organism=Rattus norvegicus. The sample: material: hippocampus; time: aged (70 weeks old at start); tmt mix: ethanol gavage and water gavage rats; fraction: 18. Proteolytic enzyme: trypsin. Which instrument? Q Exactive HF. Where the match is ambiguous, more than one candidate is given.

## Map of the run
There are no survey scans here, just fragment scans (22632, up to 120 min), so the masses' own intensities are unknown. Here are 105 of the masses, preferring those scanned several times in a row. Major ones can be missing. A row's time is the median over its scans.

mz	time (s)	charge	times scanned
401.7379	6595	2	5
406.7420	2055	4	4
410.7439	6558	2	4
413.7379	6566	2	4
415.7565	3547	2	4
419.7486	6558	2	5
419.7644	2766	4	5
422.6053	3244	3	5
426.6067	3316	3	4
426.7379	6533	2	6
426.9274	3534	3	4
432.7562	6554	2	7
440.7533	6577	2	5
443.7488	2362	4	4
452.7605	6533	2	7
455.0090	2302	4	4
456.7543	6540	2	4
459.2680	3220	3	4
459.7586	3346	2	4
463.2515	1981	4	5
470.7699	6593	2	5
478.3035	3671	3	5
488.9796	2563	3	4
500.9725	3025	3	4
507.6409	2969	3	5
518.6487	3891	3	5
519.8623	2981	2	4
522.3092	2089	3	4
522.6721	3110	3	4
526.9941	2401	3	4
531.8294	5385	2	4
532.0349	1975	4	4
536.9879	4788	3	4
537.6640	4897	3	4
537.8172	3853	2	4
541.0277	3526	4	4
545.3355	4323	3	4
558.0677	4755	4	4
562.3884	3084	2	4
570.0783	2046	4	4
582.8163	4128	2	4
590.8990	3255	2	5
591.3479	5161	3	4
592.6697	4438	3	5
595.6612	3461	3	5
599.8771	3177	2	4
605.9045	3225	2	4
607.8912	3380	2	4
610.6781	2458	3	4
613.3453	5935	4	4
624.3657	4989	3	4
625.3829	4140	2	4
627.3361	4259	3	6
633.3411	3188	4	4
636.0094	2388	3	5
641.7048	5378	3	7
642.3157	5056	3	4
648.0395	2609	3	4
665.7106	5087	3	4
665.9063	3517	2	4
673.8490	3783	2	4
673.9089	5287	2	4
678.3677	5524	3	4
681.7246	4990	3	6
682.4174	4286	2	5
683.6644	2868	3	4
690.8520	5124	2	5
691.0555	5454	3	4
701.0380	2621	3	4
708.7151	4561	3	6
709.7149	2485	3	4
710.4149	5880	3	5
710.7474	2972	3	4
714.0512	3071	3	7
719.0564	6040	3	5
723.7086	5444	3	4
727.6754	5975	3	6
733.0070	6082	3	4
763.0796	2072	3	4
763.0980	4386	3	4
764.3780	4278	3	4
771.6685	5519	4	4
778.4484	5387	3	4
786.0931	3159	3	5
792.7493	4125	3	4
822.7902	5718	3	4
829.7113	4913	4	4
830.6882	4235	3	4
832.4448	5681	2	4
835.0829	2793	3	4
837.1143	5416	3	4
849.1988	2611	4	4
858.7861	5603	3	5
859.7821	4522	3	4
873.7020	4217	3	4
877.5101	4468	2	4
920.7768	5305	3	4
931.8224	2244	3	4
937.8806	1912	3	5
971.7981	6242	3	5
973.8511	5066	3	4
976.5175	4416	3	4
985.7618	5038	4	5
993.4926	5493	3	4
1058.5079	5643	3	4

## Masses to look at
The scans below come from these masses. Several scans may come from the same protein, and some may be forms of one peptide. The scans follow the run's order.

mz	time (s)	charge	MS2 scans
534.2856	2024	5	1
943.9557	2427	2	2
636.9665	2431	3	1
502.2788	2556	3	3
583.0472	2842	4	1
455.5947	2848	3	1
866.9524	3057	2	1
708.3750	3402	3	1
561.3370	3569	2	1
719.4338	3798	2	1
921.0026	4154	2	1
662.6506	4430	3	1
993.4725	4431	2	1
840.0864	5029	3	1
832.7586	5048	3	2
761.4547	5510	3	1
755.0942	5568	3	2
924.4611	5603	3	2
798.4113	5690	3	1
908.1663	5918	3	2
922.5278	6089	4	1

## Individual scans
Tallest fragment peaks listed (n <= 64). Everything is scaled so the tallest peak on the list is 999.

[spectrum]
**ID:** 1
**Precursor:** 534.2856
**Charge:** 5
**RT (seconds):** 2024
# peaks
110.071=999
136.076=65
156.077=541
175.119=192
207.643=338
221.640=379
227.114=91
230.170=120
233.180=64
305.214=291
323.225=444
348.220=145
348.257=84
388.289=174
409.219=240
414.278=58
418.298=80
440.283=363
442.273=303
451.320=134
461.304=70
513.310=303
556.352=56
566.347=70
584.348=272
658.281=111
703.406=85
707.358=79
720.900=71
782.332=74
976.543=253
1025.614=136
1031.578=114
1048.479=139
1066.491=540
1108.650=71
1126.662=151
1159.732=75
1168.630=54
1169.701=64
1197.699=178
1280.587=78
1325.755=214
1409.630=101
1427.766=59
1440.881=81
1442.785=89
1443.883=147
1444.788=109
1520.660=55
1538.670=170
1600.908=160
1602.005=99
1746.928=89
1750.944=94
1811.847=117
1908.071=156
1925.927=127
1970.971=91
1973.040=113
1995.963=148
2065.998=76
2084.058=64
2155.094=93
Proposed sequence: [TMTpro]-HAALK[TMTpro]EEVDQREEDYAR
Match probability: 0.99
Source protein: Spectrin, beta, non-erythrocytic 4 (Sptbn4, A0A0G2K677)
Peak annotations: 175.119 (y1), 409.219 (y3), 782.332 (y6), 1066.491 (y8), 1280.587 (y10), 1409.630 (y11), 1538.670 (y12), 1970.971 (y13), 2084.058 (y14), 2155.094 (y15), 442.273 (b1), 221.640 (b1^2), 513.310 (b2), 584.348 (b3), 1048.479 (y8-18), 1520.660 (y12-18), 414.278 (a1), 556.352 (a3), 110.071 (H immonium), 136.076 (Y immonium), 305.214 (intact tag)

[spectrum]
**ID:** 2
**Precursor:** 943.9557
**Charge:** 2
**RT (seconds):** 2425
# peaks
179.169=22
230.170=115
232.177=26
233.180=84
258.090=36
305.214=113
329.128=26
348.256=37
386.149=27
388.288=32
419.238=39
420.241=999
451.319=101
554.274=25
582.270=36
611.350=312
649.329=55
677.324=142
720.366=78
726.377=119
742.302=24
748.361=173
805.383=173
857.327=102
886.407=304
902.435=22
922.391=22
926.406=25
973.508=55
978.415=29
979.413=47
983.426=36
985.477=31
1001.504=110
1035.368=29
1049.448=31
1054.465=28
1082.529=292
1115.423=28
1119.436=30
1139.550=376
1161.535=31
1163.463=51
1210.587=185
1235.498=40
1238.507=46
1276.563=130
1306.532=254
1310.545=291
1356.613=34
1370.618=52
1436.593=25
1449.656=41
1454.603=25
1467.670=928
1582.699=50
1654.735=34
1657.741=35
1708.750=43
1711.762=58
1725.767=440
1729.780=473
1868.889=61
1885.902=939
Proposed sequence: [TMTpro]-DPC[Carbamidomethyl]AGPVC[Carbamidomethyl]DC[Carbamidomethyl]K[TMTpro]
Match probability: 0.99
Source protein: Voltage-dependent calcium channel subunit alpha-2/delta-1 (Cacna2d1, P54290)
Peak annotations: 451.319 (y1), 611.350 (y2), 726.377 (y3), 886.407 (y4), 985.477 (y5), 1082.529 (y6), 1139.550 (y7), 1210.587 (y8), 1370.618 (y9), 1467.670 (y10), 420.241 (b1), 677.324 (b3), 748.361 (b4), 805.383 (b5), 902.435 (b6), 1001.504 (b7), 1161.535 (b8), 1276.563 (b9), 1436.593 (b10), 1449.656 (y10-18), 649.329 (a3), 720.366 (a4), 973.508 (a7), 258.090 (int PC[Carbamidomethyl]), 329.128 (int PC[Carbamidomethyl]A), 386.149 (int PC[Carbamidomethyl]AG), 582.270 (int PC[Carbamidomethyl]AGPV), 305.214 (intact tag)

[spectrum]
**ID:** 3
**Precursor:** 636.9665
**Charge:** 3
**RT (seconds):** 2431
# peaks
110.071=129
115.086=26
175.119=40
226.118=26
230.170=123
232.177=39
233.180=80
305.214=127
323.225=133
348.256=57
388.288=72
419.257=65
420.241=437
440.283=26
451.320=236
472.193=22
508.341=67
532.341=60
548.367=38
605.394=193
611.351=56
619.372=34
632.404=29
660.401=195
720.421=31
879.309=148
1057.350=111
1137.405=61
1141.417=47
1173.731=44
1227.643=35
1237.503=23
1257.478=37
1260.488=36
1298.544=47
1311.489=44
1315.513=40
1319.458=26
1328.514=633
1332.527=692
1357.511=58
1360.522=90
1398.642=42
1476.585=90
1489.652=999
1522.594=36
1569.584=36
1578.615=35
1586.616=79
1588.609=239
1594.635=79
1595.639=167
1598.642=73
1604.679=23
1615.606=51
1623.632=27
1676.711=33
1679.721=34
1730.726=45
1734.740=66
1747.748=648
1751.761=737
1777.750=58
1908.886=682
Proposed sequence: unassigned

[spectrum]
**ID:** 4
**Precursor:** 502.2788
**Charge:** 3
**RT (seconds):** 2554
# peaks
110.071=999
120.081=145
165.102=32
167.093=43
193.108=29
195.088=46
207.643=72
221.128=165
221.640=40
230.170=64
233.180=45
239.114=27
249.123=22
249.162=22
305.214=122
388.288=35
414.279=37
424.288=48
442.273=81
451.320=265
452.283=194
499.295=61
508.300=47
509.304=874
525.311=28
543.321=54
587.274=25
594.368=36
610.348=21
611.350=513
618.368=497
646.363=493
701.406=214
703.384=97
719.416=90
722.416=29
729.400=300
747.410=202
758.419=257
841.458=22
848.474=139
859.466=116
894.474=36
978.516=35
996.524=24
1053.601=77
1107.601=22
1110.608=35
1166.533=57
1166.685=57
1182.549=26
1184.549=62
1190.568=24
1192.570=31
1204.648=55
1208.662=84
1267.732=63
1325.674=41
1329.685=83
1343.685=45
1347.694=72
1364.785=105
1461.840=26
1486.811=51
Proposed sequence: [TMTpro]-FGHTFC[Carbamidomethyl]K[TMTpro]
Match probability: 0.99
Source protein: Purine rich element binding protein A (Pura, A0A8I5YBE8)
Peak annotations: 451.320 (y1), 611.350 (y2), 758.419 (y3), 859.466 (y4), 996.524 (y5), 452.283 (b1), 509.304 (b2), 646.363 (b3), 747.410 (b4), 894.474 (b5), 841.458 (y4-18), 978.516 (y5-18), 729.400 (b4-18), 424.288 (a1), 618.368 (a3), 719.416 (a4), 167.093 (int GH-28), 195.088 (int GH), 221.128 (int TF-28), 239.114 (int HT), 249.123 (int TF), 110.071 (H immonium), 120.081 (F immonium), 305.214 (intact tag)

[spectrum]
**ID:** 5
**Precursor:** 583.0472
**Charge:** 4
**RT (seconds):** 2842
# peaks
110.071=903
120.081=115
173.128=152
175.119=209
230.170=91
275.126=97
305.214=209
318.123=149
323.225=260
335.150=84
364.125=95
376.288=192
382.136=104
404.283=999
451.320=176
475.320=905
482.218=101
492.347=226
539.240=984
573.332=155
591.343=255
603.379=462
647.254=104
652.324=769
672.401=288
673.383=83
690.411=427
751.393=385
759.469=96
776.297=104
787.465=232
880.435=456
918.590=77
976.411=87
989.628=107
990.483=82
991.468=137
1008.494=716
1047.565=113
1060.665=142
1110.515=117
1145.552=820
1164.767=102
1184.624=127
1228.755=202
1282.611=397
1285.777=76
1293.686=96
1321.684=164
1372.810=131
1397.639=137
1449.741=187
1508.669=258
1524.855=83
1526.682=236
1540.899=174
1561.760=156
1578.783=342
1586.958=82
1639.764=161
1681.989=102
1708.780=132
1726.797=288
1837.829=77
Proposed sequence: [TMTpro]-VAQSIEDHHQEVIGFC[Carbamidomethyl]R
Match probability: 0.99
Source protein: Family with sequence similarity 120 member A (Fam120a, D4AB03)
Peak annotations: 175.119 (y1), 335.150 (y2), 482.218 (y3), 539.240 (y4), 652.324 (y5), 751.393 (y6), 880.435 (y7), 1008.494 (y8), 1145.552 (y9), 1282.611 (y10), 1397.639 (y11), 1526.682 (y12), 1639.764 (y13), 1726.797 (y14), 404.283 (b1), 475.320 (b2), 603.379 (b3), 690.411 (b4), 1047.565 (b7), 1184.624 (b8), 1321.684 (b9), 1449.741 (b10), 1578.783 (b11), 318.123 (y2-17), 990.483 (y8-18), 991.468 (y8-17), 1508.669 (y12-18), 1708.780 (y14-18), 1837.829 (y15-17), 672.401 (b4-18), 673.383 (b4-17), 1561.760 (b11-17), 376.288 (a1), 1293.686 (a9), 275.126 (int HH), 364.125 (int EDH-18), 382.136 (int EDH), 110.071 (H immonium), 120.081 (F immonium), 305.214 (intact tag)

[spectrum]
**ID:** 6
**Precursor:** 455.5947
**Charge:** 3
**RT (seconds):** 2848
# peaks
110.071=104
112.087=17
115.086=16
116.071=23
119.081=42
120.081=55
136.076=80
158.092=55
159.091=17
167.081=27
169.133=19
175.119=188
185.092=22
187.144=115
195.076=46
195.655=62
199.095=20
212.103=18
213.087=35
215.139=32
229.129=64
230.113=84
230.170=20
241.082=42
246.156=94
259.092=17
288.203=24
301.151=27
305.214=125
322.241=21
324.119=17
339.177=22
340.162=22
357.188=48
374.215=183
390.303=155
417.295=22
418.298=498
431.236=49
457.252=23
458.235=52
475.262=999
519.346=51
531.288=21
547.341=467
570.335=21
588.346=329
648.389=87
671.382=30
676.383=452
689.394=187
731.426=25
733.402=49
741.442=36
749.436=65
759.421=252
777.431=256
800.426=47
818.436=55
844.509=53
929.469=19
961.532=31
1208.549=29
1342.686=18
Proposed sequence: [TMTpro]-IEETITQAR
Match probability: 0.99
Source protein: Voltage-dependent calcium channel subunit alpha-2/delta-1 (Cacna2d1, P54290)
Peak annotations: 175.119 (y1), 246.156 (y2), 374.215 (y3), 475.262 (y4), 588.346 (y5), 689.394 (y6), 818.436 (y7), 418.298 (b1), 547.341 (b2), 676.383 (b3), 777.431 (b4), 158.092 (y1-17), 229.129 (y2-17), 357.188 (y3-17), 457.252 (y4-18), 458.235 (y4-17), 570.335 (y5-18), 671.382 (y6-18), 800.426 (y7-18), 929.469 (y8-18), 759.421 (b4-18), 390.303 (a1), 519.346 (a2), 648.389 (a3), 749.436 (a4), 187.144 (int TI-28), 212.103 (int TQ-18), 215.139 (int TI), 230.113 (int TQ), 241.082 (int EE-18), 259.092 (int EE), 301.151 (int TQA), 112.087 (R-17 immonium), 305.214 (intact tag)

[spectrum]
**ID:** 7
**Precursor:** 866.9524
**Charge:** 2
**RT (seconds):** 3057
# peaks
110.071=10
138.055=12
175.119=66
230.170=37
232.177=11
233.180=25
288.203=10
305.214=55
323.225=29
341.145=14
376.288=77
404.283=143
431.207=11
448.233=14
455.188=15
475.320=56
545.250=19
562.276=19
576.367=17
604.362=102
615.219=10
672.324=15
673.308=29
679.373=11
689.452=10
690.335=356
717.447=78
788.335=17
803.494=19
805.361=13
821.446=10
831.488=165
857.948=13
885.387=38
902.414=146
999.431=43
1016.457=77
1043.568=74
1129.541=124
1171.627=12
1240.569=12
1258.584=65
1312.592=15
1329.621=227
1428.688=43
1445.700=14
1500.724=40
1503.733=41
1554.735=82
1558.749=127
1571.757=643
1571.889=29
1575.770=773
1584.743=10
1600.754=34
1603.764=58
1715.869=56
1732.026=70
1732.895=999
Proposed sequence: [TMTpro]-VAELNPDQNC[Carbamidomethyl]IR
Match probability: 0.99
Source protein: Sulfide:quinone oxidoreductase, mitochondrial (Sqor, A0A9K3Y7D1)
Peak annotations: 175.119 (y1), 288.203 (y2), 448.233 (y3), 562.276 (y4), 690.335 (y5), 805.361 (y6), 902.414 (y7), 1016.457 (y8), 1129.541 (y9), 1258.584 (y10), 1329.621 (y11), 404.283 (b1), 475.320 (b2), 604.362 (b3), 717.447 (b4), 831.488 (b5), 1043.568 (b7), 1171.627 (b8), 1445.700 (b10), 431.207 (y3-17), 545.250 (y4-17), 673.308 (y5-17), 788.335 (y6-17), 885.387 (y7-17), 999.431 (y8-17), 1240.569 (y10-18), 1312.592 (y11-17), 376.288 (a1), 576.367 (a3), 689.452 (a4), 803.494 (a5), 857.948 (p-18^2), 1732.895 (p), 341.145 (int PDQ), 455.188 (int NPDQ), 615.219 (int PDQNC[Carbamidomethyl]), 305.214 (intact tag)

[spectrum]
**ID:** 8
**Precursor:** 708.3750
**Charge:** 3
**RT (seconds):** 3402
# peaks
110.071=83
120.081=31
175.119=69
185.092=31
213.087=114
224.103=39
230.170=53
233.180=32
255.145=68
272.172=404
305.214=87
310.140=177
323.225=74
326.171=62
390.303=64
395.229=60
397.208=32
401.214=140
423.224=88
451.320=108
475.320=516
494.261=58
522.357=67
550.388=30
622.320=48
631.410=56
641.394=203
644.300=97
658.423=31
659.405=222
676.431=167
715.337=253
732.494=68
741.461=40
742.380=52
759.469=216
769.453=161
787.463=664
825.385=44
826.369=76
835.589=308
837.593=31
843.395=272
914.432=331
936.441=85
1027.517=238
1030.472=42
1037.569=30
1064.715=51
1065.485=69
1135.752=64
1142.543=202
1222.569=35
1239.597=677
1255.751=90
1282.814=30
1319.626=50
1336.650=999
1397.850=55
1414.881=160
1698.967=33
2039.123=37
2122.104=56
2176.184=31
Proposed sequence: [TMTpro]-LGPSQPPDLAQAQDEPR
Match probability: 0.99
Source protein: Purine rich element binding protein A (Pura, A0A8I5YBE8)
Peak annotations: 175.119 (y1), 272.172 (y2), 401.214 (y3), 644.300 (y5), 715.337 (y6), 843.395 (y7), 914.432 (y8), 1027.517 (y9), 1142.543 (y10), 1239.597 (y11), 1336.650 (y12), 475.320 (b2), 659.405 (b4), 787.463 (b5), 255.145 (y2-17), 825.385 (y7-18), 826.369 (y7-17), 1222.569 (y11-17), 1319.626 (y12-17), 641.394 (b4-18), 769.453 (b5-18), 390.303 (a1), 631.410 (a4), 759.469 (a5), 185.092 (int PS), 213.087 (int PD), 310.140 (int PPD), 326.171 (int PDL), 397.208 (int PDLA), 423.224 (int PPDL), 494.261 (int PPDLA), 622.320 (int PPDLAQ), 305.214 (intact tag)

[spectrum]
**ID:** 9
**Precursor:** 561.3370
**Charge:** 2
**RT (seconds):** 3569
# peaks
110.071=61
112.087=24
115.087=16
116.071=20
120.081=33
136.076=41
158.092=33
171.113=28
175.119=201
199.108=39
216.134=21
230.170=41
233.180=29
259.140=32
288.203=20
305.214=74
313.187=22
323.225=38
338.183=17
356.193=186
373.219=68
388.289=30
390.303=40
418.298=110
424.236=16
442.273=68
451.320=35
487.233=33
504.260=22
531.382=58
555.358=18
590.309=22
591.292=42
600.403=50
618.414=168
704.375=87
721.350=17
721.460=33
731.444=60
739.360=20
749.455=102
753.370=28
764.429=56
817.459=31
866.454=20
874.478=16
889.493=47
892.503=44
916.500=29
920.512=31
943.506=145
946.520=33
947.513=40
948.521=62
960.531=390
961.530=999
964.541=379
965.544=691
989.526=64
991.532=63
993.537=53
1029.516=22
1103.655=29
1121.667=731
Proposed sequence: [TMTpro]-LLSMPTR
Match probability: 0.99
Source protein: Family with sequence similarity 120 member A (Fam120a, D4AB03)
Peak annotations: 175.119 (y1), 373.219 (y3), 504.260 (y4), 591.292 (y5), 704.375 (y6), 418.298 (b1), 531.382 (b2), 618.414 (b3), 749.455 (b4), 158.092 (y1-17), 259.140 (y2-17), 356.193 (y3-17), 487.233 (y4-17), 600.403 (b3-18), 731.444 (b4-18), 390.303 (a1), 721.460 (a4), 1121.667 (p), 112.087 (R-17 immonium), 305.214 (intact tag)

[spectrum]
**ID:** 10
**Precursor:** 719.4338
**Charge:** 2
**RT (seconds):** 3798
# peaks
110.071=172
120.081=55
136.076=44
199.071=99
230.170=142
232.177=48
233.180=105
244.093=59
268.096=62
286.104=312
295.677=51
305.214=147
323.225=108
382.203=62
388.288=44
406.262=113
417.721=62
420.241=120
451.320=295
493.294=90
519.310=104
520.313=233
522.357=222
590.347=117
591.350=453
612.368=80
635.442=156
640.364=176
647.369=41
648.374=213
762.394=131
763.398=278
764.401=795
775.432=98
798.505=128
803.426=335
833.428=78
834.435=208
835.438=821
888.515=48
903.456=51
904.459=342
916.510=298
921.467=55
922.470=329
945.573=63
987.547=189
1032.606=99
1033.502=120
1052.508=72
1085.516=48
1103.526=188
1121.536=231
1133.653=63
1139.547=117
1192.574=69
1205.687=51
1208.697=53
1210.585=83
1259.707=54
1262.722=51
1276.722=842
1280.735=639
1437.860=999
Proposed sequence: [TMTpro]-TSFYLAK[TMTpro]
Match probability: 0.99
Source protein: Gamma-glutamyl hydrolase (Ggh, Q62867)
Peak annotations: 451.320 (y1), 522.357 (y2), 635.442 (y3), 798.505 (y4), 945.573 (y5), 1032.606 (y6), 406.262 (b1), 493.294 (b2), 640.364 (b3), 803.426 (b4), 916.510 (b5), 987.547 (b6), 612.368 (a3), 775.432 (a4), 888.515 (a5), 1437.860 (p), 120.081 (F immonium), 136.076 (Y immonium), 305.214 (intact tag)

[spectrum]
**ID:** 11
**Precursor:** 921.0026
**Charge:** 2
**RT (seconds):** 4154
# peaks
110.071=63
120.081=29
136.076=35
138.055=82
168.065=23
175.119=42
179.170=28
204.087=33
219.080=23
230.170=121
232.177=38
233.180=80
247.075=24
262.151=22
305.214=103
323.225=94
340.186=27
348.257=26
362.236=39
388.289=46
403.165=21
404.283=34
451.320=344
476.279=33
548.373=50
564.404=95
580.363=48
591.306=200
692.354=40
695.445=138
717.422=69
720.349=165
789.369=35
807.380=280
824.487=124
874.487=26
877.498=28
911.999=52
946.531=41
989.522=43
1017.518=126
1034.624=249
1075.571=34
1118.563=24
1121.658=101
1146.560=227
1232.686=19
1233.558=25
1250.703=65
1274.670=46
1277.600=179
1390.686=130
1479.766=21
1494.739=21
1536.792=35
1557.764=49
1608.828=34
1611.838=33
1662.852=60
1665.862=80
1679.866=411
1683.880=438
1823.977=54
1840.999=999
Proposed sequence: [TMTpro]-GNDESPIEMIK[TMTpro]
Match probability: 0.99
Source protein: WD repeat domain 11 (Wdr11, A0A8I6ACB1)
Peak annotations: 451.320 (y1), 564.404 (y2), 695.445 (y3), 824.487 (y4), 1034.624 (y6), 1121.658 (y7), 1250.703 (y8), 1479.766 (y10), 362.236 (b1), 476.279 (b2), 591.306 (b3), 720.349 (b4), 807.380 (b5), 1017.518 (b7), 1146.560 (b8), 1277.600 (b9), 1390.686 (b10), 1232.686 (y8-18), 789.369 (b5-18), 692.354 (a4), 989.522 (a7), 1118.563 (a8), 911.999 (p-18^2), 1840.999 (p), 340.186 (int PIE), 305.214 (intact tag)

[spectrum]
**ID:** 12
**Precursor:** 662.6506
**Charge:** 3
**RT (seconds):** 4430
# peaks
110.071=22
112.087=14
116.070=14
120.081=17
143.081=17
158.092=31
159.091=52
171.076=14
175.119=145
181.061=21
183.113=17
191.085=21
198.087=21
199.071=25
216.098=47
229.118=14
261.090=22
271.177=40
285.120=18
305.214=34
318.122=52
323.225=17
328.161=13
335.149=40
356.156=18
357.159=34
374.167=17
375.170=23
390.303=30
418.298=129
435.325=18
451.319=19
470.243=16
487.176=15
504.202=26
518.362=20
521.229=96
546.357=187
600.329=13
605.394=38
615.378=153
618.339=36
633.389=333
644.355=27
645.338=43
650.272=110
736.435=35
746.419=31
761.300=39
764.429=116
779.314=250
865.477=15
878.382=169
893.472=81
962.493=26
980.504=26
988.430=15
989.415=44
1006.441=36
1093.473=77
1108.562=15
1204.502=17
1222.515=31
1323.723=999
Proposed sequence: [TMTpro]-LQSMESQVEEWC[Carbamidomethyl]R
Match probability: 0.99
Source protein: Spectrin, beta, non-erythrocytic 4 (Sptbn4, A0A0G2K677)
Peak annotations: 175.119 (y1), 335.149 (y2), 521.229 (y3), 650.272 (y4), 779.314 (y5), 878.382 (y6), 1006.441 (y7), 1093.473 (y8), 1222.515 (y9), 418.298 (b1), 546.357 (b2), 633.389 (b3), 764.429 (b4), 893.472 (b5), 980.504 (b6), 1108.562 (b7), 158.092 (y1-17), 318.122 (y2-17), 504.202 (y3-17), 761.300 (y5-18), 988.430 (y7-18), 989.415 (y7-17), 1204.502 (y9-18), 615.378 (b3-18), 746.419 (b4-18), 962.493 (b6-18), 390.303 (a1), 518.362 (a2), 605.394 (a3), 736.435 (a4), 865.477 (a5), 198.087 (int QS-18), 216.098 (int QS), 229.118 (int VE), 261.090 (int ME), 112.087 (R-17 immonium), 159.091 (W immonium), 305.214 (intact tag)

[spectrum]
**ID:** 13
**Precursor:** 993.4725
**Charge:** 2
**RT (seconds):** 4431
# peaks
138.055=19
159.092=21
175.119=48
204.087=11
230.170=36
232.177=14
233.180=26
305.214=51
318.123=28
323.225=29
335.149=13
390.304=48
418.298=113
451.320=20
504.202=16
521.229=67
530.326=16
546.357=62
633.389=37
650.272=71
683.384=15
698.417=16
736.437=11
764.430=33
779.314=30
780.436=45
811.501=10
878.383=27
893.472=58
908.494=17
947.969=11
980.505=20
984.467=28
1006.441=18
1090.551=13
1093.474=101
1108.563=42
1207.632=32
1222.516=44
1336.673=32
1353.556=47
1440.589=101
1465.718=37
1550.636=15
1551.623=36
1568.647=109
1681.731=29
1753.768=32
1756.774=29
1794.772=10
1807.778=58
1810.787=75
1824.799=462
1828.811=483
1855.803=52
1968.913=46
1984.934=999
Same neutral mass as scan 12, at another charge and at about the same time. Shared peaks include scan 12's y2, y3, y4, y5, y6, y7, y8 and y9.
Proposed sequence: [TMTpro]-LQSMESQVEEWC[Carbamidomethyl]R
Match probability: 0.99
Source protein: Spectrin, beta, non-erythrocytic 4 (Sptbn4, A0A0G2K677)
Peak annotations: 175.119 (y1), 335.149 (y2), 521.229 (y3), 650.272 (y4), 779.314 (y5), 878.383 (y6), 1006.441 (y7), 1093.474 (y8), 1222.516 (y9), 1353.556 (y10), 1440.589 (y11), 1568.647 (y12), 418.298 (b1), 546.357 (b2), 633.389 (b3), 764.430 (b4), 893.472 (b5), 980.505 (b6), 1108.563 (b7), 1207.632 (b8), 1336.673 (b9), 1465.718 (b10), 318.123 (y2-17), 504.202 (y3-17), 1550.636 (y12-18), 1551.623 (y12-17), 1090.551 (b7-18), 390.304 (a1), 736.437 (a4), 984.467 (p-18^2), 159.092 (W immonium), 305.214 (intact tag)

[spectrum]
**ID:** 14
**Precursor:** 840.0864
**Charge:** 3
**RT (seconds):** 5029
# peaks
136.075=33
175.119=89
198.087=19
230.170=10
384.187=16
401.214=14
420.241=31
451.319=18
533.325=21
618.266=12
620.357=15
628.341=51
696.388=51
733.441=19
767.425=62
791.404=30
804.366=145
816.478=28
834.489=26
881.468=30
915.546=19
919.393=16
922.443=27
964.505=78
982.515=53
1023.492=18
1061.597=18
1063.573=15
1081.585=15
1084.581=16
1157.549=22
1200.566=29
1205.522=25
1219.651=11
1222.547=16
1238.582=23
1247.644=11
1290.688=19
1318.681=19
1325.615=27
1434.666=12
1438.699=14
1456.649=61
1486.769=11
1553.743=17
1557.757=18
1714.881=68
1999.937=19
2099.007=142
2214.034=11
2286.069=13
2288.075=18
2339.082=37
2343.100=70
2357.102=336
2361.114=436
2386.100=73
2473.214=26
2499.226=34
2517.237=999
Proposed sequence: [TMTpro]-DVTLTVEYAPALDSVGC[Carbamidomethyl]PER and a sodium ion in place of a proton (+21.982 Da), position not fixed by the fragments
Match probability: 0.90
Source protein: Intercellular adhesion molecule 5 (Icam5, D4A435)
Peak annotations: 175.119 (y1), 401.214 (y3), 618.266 (y5), 804.366 (y7), 919.393 (y8), 1200.566 (y11), 1434.666 (y13), 1999.937 (y18), 2099.007 (y19), 420.241 (b1), 620.357 (b3), 733.441 (b4), 834.489 (b5), 1084.581 (b7), 1247.644 (b8), 1318.681 (b9), 1486.769 (b11), 1714.881 (b13), 384.187 (y3-17), 816.478 (b5-18), 915.546 (b6-18), 1219.651 (a8), 1290.688 (a9), 136.075 (Y immonium)

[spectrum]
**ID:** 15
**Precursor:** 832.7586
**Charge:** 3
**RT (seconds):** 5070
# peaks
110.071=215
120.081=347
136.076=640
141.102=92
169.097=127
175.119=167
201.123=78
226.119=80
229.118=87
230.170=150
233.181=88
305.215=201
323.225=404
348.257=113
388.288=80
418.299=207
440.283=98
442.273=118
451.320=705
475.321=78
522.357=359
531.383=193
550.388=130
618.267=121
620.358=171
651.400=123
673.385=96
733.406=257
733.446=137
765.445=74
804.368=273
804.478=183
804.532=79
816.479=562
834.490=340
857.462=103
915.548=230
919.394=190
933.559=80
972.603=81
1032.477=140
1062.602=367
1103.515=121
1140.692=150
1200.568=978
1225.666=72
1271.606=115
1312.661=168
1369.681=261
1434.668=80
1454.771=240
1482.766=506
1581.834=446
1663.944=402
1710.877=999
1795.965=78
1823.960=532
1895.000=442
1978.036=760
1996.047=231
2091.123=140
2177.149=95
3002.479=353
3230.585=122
Against scan 14, the neutral mass is about 21.98 Da lighter. Recurring here: that scan's b4, b5, y1, y5, y7, y8, y11 and y13. Shifted by that mass: that scan's b7 to 1062.602, b8 to 1225.666.
Proposed sequence: [TMTpro]-DVTLTVEYAPALDSVGC[Carbamidomethyl]PER
Match probability: 0.99
Source protein: Intercellular adhesion molecule 5 (Icam5, D4A435)
Peak annotations: 175.119 (y1), 618.267 (y5), 804.368 (y7), 919.394 (y8), 1032.477 (y9), 1103.515 (y10), 1200.568 (y11), 1271.606 (y12), 1434.668 (y13), 620.358 (b3), 733.446 (b4), 834.490 (b5), 933.559 (b6), 1062.602 (b7), 1225.666 (b8), 816.479 (b5-18), 915.548 (b6-18), 136.076 (Y immonium), 305.215 (intact tag)

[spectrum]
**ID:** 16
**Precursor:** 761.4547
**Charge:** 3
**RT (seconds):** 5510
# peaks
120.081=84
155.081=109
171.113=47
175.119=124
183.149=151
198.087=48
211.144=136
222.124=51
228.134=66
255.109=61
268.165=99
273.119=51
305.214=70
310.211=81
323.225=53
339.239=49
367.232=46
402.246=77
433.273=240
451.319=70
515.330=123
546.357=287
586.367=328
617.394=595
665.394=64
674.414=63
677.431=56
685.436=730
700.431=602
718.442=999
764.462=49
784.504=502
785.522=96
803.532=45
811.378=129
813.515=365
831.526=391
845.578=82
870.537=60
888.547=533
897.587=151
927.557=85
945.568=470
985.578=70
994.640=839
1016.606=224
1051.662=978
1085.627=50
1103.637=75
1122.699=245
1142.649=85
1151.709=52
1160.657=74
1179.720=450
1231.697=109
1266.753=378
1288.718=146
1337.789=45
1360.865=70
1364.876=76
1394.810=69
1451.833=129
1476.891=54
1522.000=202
Proposed sequence: [TMTpro]-QLATLGGASGAGPLVVALQVR
Match probability: 0.99
Source protein: Spectrin, beta, non-erythrocytic 4 (Sptbn4, A0A0G2K677)
Peak annotations: 175.119 (y1), 402.246 (y3), 515.330 (y4), 586.367 (y5), 685.436 (y6), 784.504 (y7), 897.587 (y8), 994.640 (y9), 1051.662 (y10), 1122.699 (y11), 1179.720 (y12), 1266.753 (y13), 1337.789 (y14), 1394.810 (y15), 1451.833 (y16), 433.273 (b1), 546.357 (b2), 617.394 (b3), 718.442 (b4), 831.526 (b5), 888.547 (b6), 945.568 (b7), 1016.606 (b8), 1103.637 (b9), 1160.657 (b10), 1231.697 (b11), 1288.718 (b12), 700.431 (b4-18), 813.515 (b5-18), 870.537 (b6-18), 927.557 (b7-18), 1085.627 (b9-18), 1142.649 (b10-18), 803.532 (a5), 155.081 (int GP), 171.113 (int LG), 183.149 (int PL-28), 211.144 (int PL), 228.134 (int QV), 268.165 (int GPL), 273.119 (int GGAS), 310.211 (int PLV), 367.232 (int GPLV), 305.214 (intact tag)

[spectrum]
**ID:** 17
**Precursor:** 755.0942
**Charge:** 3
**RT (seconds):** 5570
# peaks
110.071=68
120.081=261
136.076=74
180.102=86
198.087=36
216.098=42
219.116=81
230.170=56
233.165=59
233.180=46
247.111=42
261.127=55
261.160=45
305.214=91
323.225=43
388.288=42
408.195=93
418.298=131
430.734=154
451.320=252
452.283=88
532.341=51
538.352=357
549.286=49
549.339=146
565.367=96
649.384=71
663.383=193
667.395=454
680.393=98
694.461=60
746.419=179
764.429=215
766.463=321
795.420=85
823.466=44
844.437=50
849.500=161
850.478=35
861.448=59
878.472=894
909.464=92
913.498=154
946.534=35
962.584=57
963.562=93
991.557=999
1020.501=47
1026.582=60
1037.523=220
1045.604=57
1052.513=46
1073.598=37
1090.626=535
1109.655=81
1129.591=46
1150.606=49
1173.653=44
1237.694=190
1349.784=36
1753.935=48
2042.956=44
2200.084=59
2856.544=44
Proposed sequence: [TMTpro]-LMNTNLVFIM[Oxidation]VESK[TMTpro]
Match probability: 0.99
Source protein: Voltage-dependent calcium channel subunit alpha-2/delta-1 (Cacna2d1, P54290)
Peak annotations: 451.320 (y1), 538.352 (y2), 667.395 (y3), 766.463 (y4), 913.498 (y5), 1026.582 (y6), 1173.653 (y7), 418.298 (b1), 549.339 (b2), 663.383 (b3), 764.429 (b4), 878.472 (b5), 991.557 (b6), 1090.626 (b7), 1237.694 (b8), 649.384 (y3-18), 849.500 (y5-64), 962.584 (y6-64), 1109.655 (y7-64), 746.419 (b4-18), 861.448 (b5-17), 1073.598 (b7-17), 850.478 (a5), 963.562 (a6), 198.087 (int NT-18), 216.098 (int NT), 219.116 (int M[Oxidation]V-28), 233.165 (int FI-28), 247.111 (int M[Oxidation]V), 261.127 (int IM[Oxidation]), 261.160 (int FI), 408.195 (int FIM[Oxidation]), 120.081 (F immonium), 305.214 (intact tag)

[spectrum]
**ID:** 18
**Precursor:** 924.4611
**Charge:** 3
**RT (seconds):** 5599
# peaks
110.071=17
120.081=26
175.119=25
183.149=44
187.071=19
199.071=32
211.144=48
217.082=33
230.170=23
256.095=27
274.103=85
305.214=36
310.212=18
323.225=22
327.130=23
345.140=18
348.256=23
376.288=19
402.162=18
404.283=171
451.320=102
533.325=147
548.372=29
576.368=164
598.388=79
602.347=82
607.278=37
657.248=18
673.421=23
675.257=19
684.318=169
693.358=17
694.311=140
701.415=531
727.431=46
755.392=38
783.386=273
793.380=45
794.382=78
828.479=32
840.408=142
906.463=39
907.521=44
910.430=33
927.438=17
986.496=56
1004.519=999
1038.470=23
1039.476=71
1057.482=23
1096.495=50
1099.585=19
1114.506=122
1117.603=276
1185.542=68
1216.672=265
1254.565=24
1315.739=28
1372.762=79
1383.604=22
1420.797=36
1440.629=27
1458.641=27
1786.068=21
Proposed sequence: [TMTpro]-VEC[Trioxidation]VGSEGASEGVVLPLVSSNSGSR
Match probability: 0.40
Source protein: Intercellular adhesion molecule 5 (Icam5, D4A435), if the peptide is right
Peak annotations: 175.119 (y1), 607.278 (y6), 694.311 (y7), 793.380 (y8), 906.463 (y9), 404.283 (b1), 533.325 (b2), 684.318 (b3), 783.386 (b4), 840.408 (b5), 927.438 (b6), 986.496 (y10-17), 1038.470 (b7-18), 376.288 (a1), 755.392 (a4), 256.095 (int GSE-18), 274.103 (int GSE), 310.212 (int VLP), 345.140 (int SEGA), 305.214 (intact tag)

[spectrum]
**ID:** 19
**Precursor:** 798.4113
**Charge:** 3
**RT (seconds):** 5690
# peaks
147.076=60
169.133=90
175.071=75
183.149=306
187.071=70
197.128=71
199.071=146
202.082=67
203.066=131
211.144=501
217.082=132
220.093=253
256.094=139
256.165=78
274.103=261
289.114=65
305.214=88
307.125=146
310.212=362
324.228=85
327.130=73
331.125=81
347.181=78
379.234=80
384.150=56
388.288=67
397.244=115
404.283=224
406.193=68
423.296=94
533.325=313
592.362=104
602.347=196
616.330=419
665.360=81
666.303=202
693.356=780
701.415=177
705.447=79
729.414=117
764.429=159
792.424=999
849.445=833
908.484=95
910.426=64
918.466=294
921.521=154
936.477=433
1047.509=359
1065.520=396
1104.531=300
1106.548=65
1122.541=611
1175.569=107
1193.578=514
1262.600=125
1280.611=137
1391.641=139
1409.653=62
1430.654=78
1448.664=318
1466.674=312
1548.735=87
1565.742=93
Proposed sequence: [TMTpro]-VEC[Carbamidomethyl]VGSEGASEGVVLPLVSSN
Match probability: 0.99
Source protein: Intercellular adhesion molecule 5 (Icam5, D4A435)
Peak annotations: 220.093 (y2), 307.125 (y3), 406.193 (y4), 616.330 (y6), 729.414 (y7), 404.283 (b1), 533.325 (b2), 693.356 (b3), 792.424 (b4), 849.445 (b5), 936.477 (b6), 1065.520 (b7), 1122.541 (b8), 1193.578 (b9), 1280.611 (b10), 1409.653 (b11), 1466.674 (b12), 1565.742 (b13), 202.082 (y2-18), 203.066 (y2-17), 289.114 (y3-18), 918.466 (b6-18), 1047.509 (b7-18), 1104.531 (b8-18), 1175.569 (b9-18), 1262.600 (b10-18), 1391.641 (b11-18), 1448.664 (b12-18), 665.360 (a3), 764.429 (a4), 908.484 (a6), 147.076 (int SS-28), 175.071 (int SS), 183.149 (int LP-28), 187.071 (int EG), 199.071 (int SE-18), 211.144 (int LP), 217.082 (int SE), 256.094 (int GSE-18), 256.165 (int GVV), 274.103 (int GSE), 310.212 (int VLP), 324.228 (int LPL), 331.125 (int GSEG), 397.244 (int PLVS), 423.296 (int VLPL), 305.214 (intact tag)

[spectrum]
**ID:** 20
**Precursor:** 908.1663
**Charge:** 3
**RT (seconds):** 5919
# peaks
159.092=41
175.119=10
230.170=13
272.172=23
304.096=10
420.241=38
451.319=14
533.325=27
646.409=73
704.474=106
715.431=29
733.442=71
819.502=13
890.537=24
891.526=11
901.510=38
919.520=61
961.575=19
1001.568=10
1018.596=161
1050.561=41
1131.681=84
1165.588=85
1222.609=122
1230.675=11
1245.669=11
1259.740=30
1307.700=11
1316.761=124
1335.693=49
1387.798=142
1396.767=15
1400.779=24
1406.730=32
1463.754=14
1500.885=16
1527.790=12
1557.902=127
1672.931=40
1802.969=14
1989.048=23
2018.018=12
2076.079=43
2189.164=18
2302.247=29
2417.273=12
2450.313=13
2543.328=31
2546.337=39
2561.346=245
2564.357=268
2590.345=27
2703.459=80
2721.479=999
Proposed sequence: [TMTpro]-DLLSWMDGIAGQIGAADK[TMTpro]PR
Match probability: 0.99
Source protein: Spectrin, beta, non-erythrocytic 4 (Sptbn4, A0A0G2K677)
Peak annotations: 175.119 (y1), 272.172 (y2), 704.474 (y3), 819.502 (y4), 890.537 (y5), 961.575 (y6), 1018.596 (y7), 1131.681 (y8), 1259.740 (y9), 1316.761 (y10), 1387.798 (y11), 1500.885 (y12), 1557.902 (y13), 1672.931 (y14), 420.241 (b1), 533.325 (b2), 646.409 (b3), 733.442 (b4), 919.520 (b5), 1050.561 (b6), 1165.588 (b7), 1222.609 (b8), 1335.693 (b9), 1406.730 (b10), 1463.754 (b11), 1001.568 (y7-17), 715.431 (b4-18), 901.510 (b5-18), 891.526 (a5), 1307.700 (a9), 304.096 (int MDG), 159.092 (W immonium)

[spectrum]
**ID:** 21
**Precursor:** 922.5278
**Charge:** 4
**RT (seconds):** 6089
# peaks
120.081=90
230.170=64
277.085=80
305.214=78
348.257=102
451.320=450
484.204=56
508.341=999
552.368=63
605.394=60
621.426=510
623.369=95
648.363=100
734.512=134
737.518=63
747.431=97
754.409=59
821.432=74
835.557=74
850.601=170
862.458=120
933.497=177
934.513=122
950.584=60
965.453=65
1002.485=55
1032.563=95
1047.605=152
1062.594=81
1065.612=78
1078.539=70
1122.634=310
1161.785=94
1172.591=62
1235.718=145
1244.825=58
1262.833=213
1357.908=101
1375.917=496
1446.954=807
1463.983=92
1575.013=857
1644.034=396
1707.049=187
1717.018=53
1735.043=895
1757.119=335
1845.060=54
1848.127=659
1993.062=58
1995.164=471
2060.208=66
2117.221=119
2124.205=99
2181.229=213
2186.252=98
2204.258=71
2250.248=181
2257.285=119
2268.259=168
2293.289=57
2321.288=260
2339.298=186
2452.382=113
Proposed sequence: [TMTpro]-K[TMTpro]LPLTTLAQC[Carbamidomethyl]LM[Oxidation]EGSAILGDDTLLGK[TMTpro]
Match probability: 0.99
Source protein: Rho GTPase-activating protein 44 (Arhgap44, F1LQX4)
Peak annotations: 451.320 (y1), 508.341 (y2), 621.426 (y3), 734.512 (y4), 835.557 (y5), 950.584 (y6), 1065.612 (y7), 1122.634 (y8), 1235.718 (y9), 737.518 (b1), 850.601 (b2), 1161.785 (b5), 1262.833 (b6), 1375.917 (b7), 1446.954 (b8), 1575.013 (b9), 1735.043 (b10), 1848.127 (b11), 1995.164 (b12), 2124.205 (b13), 2181.229 (b14), 2268.259 (b15), 2339.298 (b16), 2452.382 (b17), 1047.605 (y7-18), 1244.825 (b6-18), 1357.908 (b7-18), 1717.018 (b10-18), 2060.208 (b13-64), 2117.221 (b14-64), 2204.258 (b15-64), 2250.248 (b15-18), 2321.288 (b16-18), 1707.049 (a10), 277.085 (int M[Oxidation]E), 305.214 (intact tag)

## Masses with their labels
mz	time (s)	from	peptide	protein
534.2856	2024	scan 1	[TMTpro]-HAALK[TMTpro]EEVDQREEDYAR	Sptbn4
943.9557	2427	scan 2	[TMTpro]-DPC[Carbamidomethyl]AGPVC[Carbamidomethyl]DC[Carbamidomethyl]K[TMTpro]	Cacna2d1
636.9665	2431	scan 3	unknown	-
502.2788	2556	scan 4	[TMTpro]-FGHTFC[Carbamidomethyl]K[TMTpro]	Pura
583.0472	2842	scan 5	[TMTpro]-VAQSIEDHHQEVIGFC[Carbamidomethyl]R	Fam120a
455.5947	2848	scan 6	[TMTpro]-IEETITQAR	Cacna2d1
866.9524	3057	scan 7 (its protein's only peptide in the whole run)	[TMTpro]-VAELNPDQNC[Carbamidomethyl]IR	Sqor (rests on one peptide)
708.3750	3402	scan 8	[TMTpro]-LGPSQPPDLAQAQDEPR	Pura
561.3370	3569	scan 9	[TMTpro]-LLSMPTR	Fam120a
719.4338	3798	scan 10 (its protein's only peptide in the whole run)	[TMTpro]-TSFYLAK[TMTpro]	Ggh (rests on one peptide)
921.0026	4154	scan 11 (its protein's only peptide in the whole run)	[TMTpro]-GNDESPIEMIK[TMTpro]	Wdr11 (rests on one peptide)
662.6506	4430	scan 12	[TMTpro]-LQSMESQVEEWC[Carbamidomethyl]R	Sptbn4
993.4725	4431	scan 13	[TMTpro]-LQSMESQVEEWC[Carbamidomethyl]R	Sptbn4
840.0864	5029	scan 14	[TMTpro]-DVTLTVEYAPALDSVGC[Carbamidomethyl]PER and a sodium ion in place of a proton (+21.982 Da), position not fixed by the fragments	Icam5
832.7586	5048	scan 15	[TMTpro]-DVTLTVEYAPALDSVGC[Carbamidomethyl]PER	Icam5
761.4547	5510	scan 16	[TMTpro]-QLATLGGASGAGPLVVALQVR	Sptbn4
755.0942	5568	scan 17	[TMTpro]-LMNTNLVFIM[Oxidation]VESK[TMTpro]	Cacna2d1
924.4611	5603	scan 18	[TMTpro]-VEC[Trioxidation]VGSEGASEGVVLPLVSSNSGSR (only a guess)	Icam5, if the peptide is right
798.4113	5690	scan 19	[TMTpro]-VEC[Carbamidomethyl]VGSEGASEGVVLPLVSSN	Icam5
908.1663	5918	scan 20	[TMTpro]-DLLSWMDGIAGQIGAADK[TMTpro]PR	Sptbn4
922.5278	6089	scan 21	[TMTpro]-K[TMTpro]LPLTTLAQC[Carbamidomethyl]LM[Oxidation]EGSAILGDDTLLGK[TMTpro]	Arhgap44

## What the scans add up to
- Scans 1, 12, 13, 16 and 20: 4 peptides of Spectrin, beta, non-erythrocytic 4 (Sptbn4, A0A0G2K677). These scans cover residues 879-899, 1176-1192, 1496-1508 and 1997-2016 of its 2609 residues.
- Scans 2, 6 and 17: 3 peptides of Voltage-dependent calcium channel subunit alpha-2/delta-1 (Cacna2d1, P54290). These scans cover residues 616-624, 820-830 and 996-1009 of its 1091 residues.
- Scans 4 and 8: 2 peptides of Purine rich element binding protein A (Pura, A0A8I5YBE8). These scans cover residues 123-139 and 266-272 of its 321 residues.
- Scans 5 and 9: 2 peptides of Family with sequence similarity 120 member A (Fam120a, D4AB03). These scans cover residues 159-175 and 530-536 of its 1116 residues.
- Scans 14, 15 and 19: 2 peptides of Intercellular adhesion molecule 5 (Icam5, D4A435). These scans cover residues 482-501 and 605-625 of its 917 residues. Scan 18 may belong here too.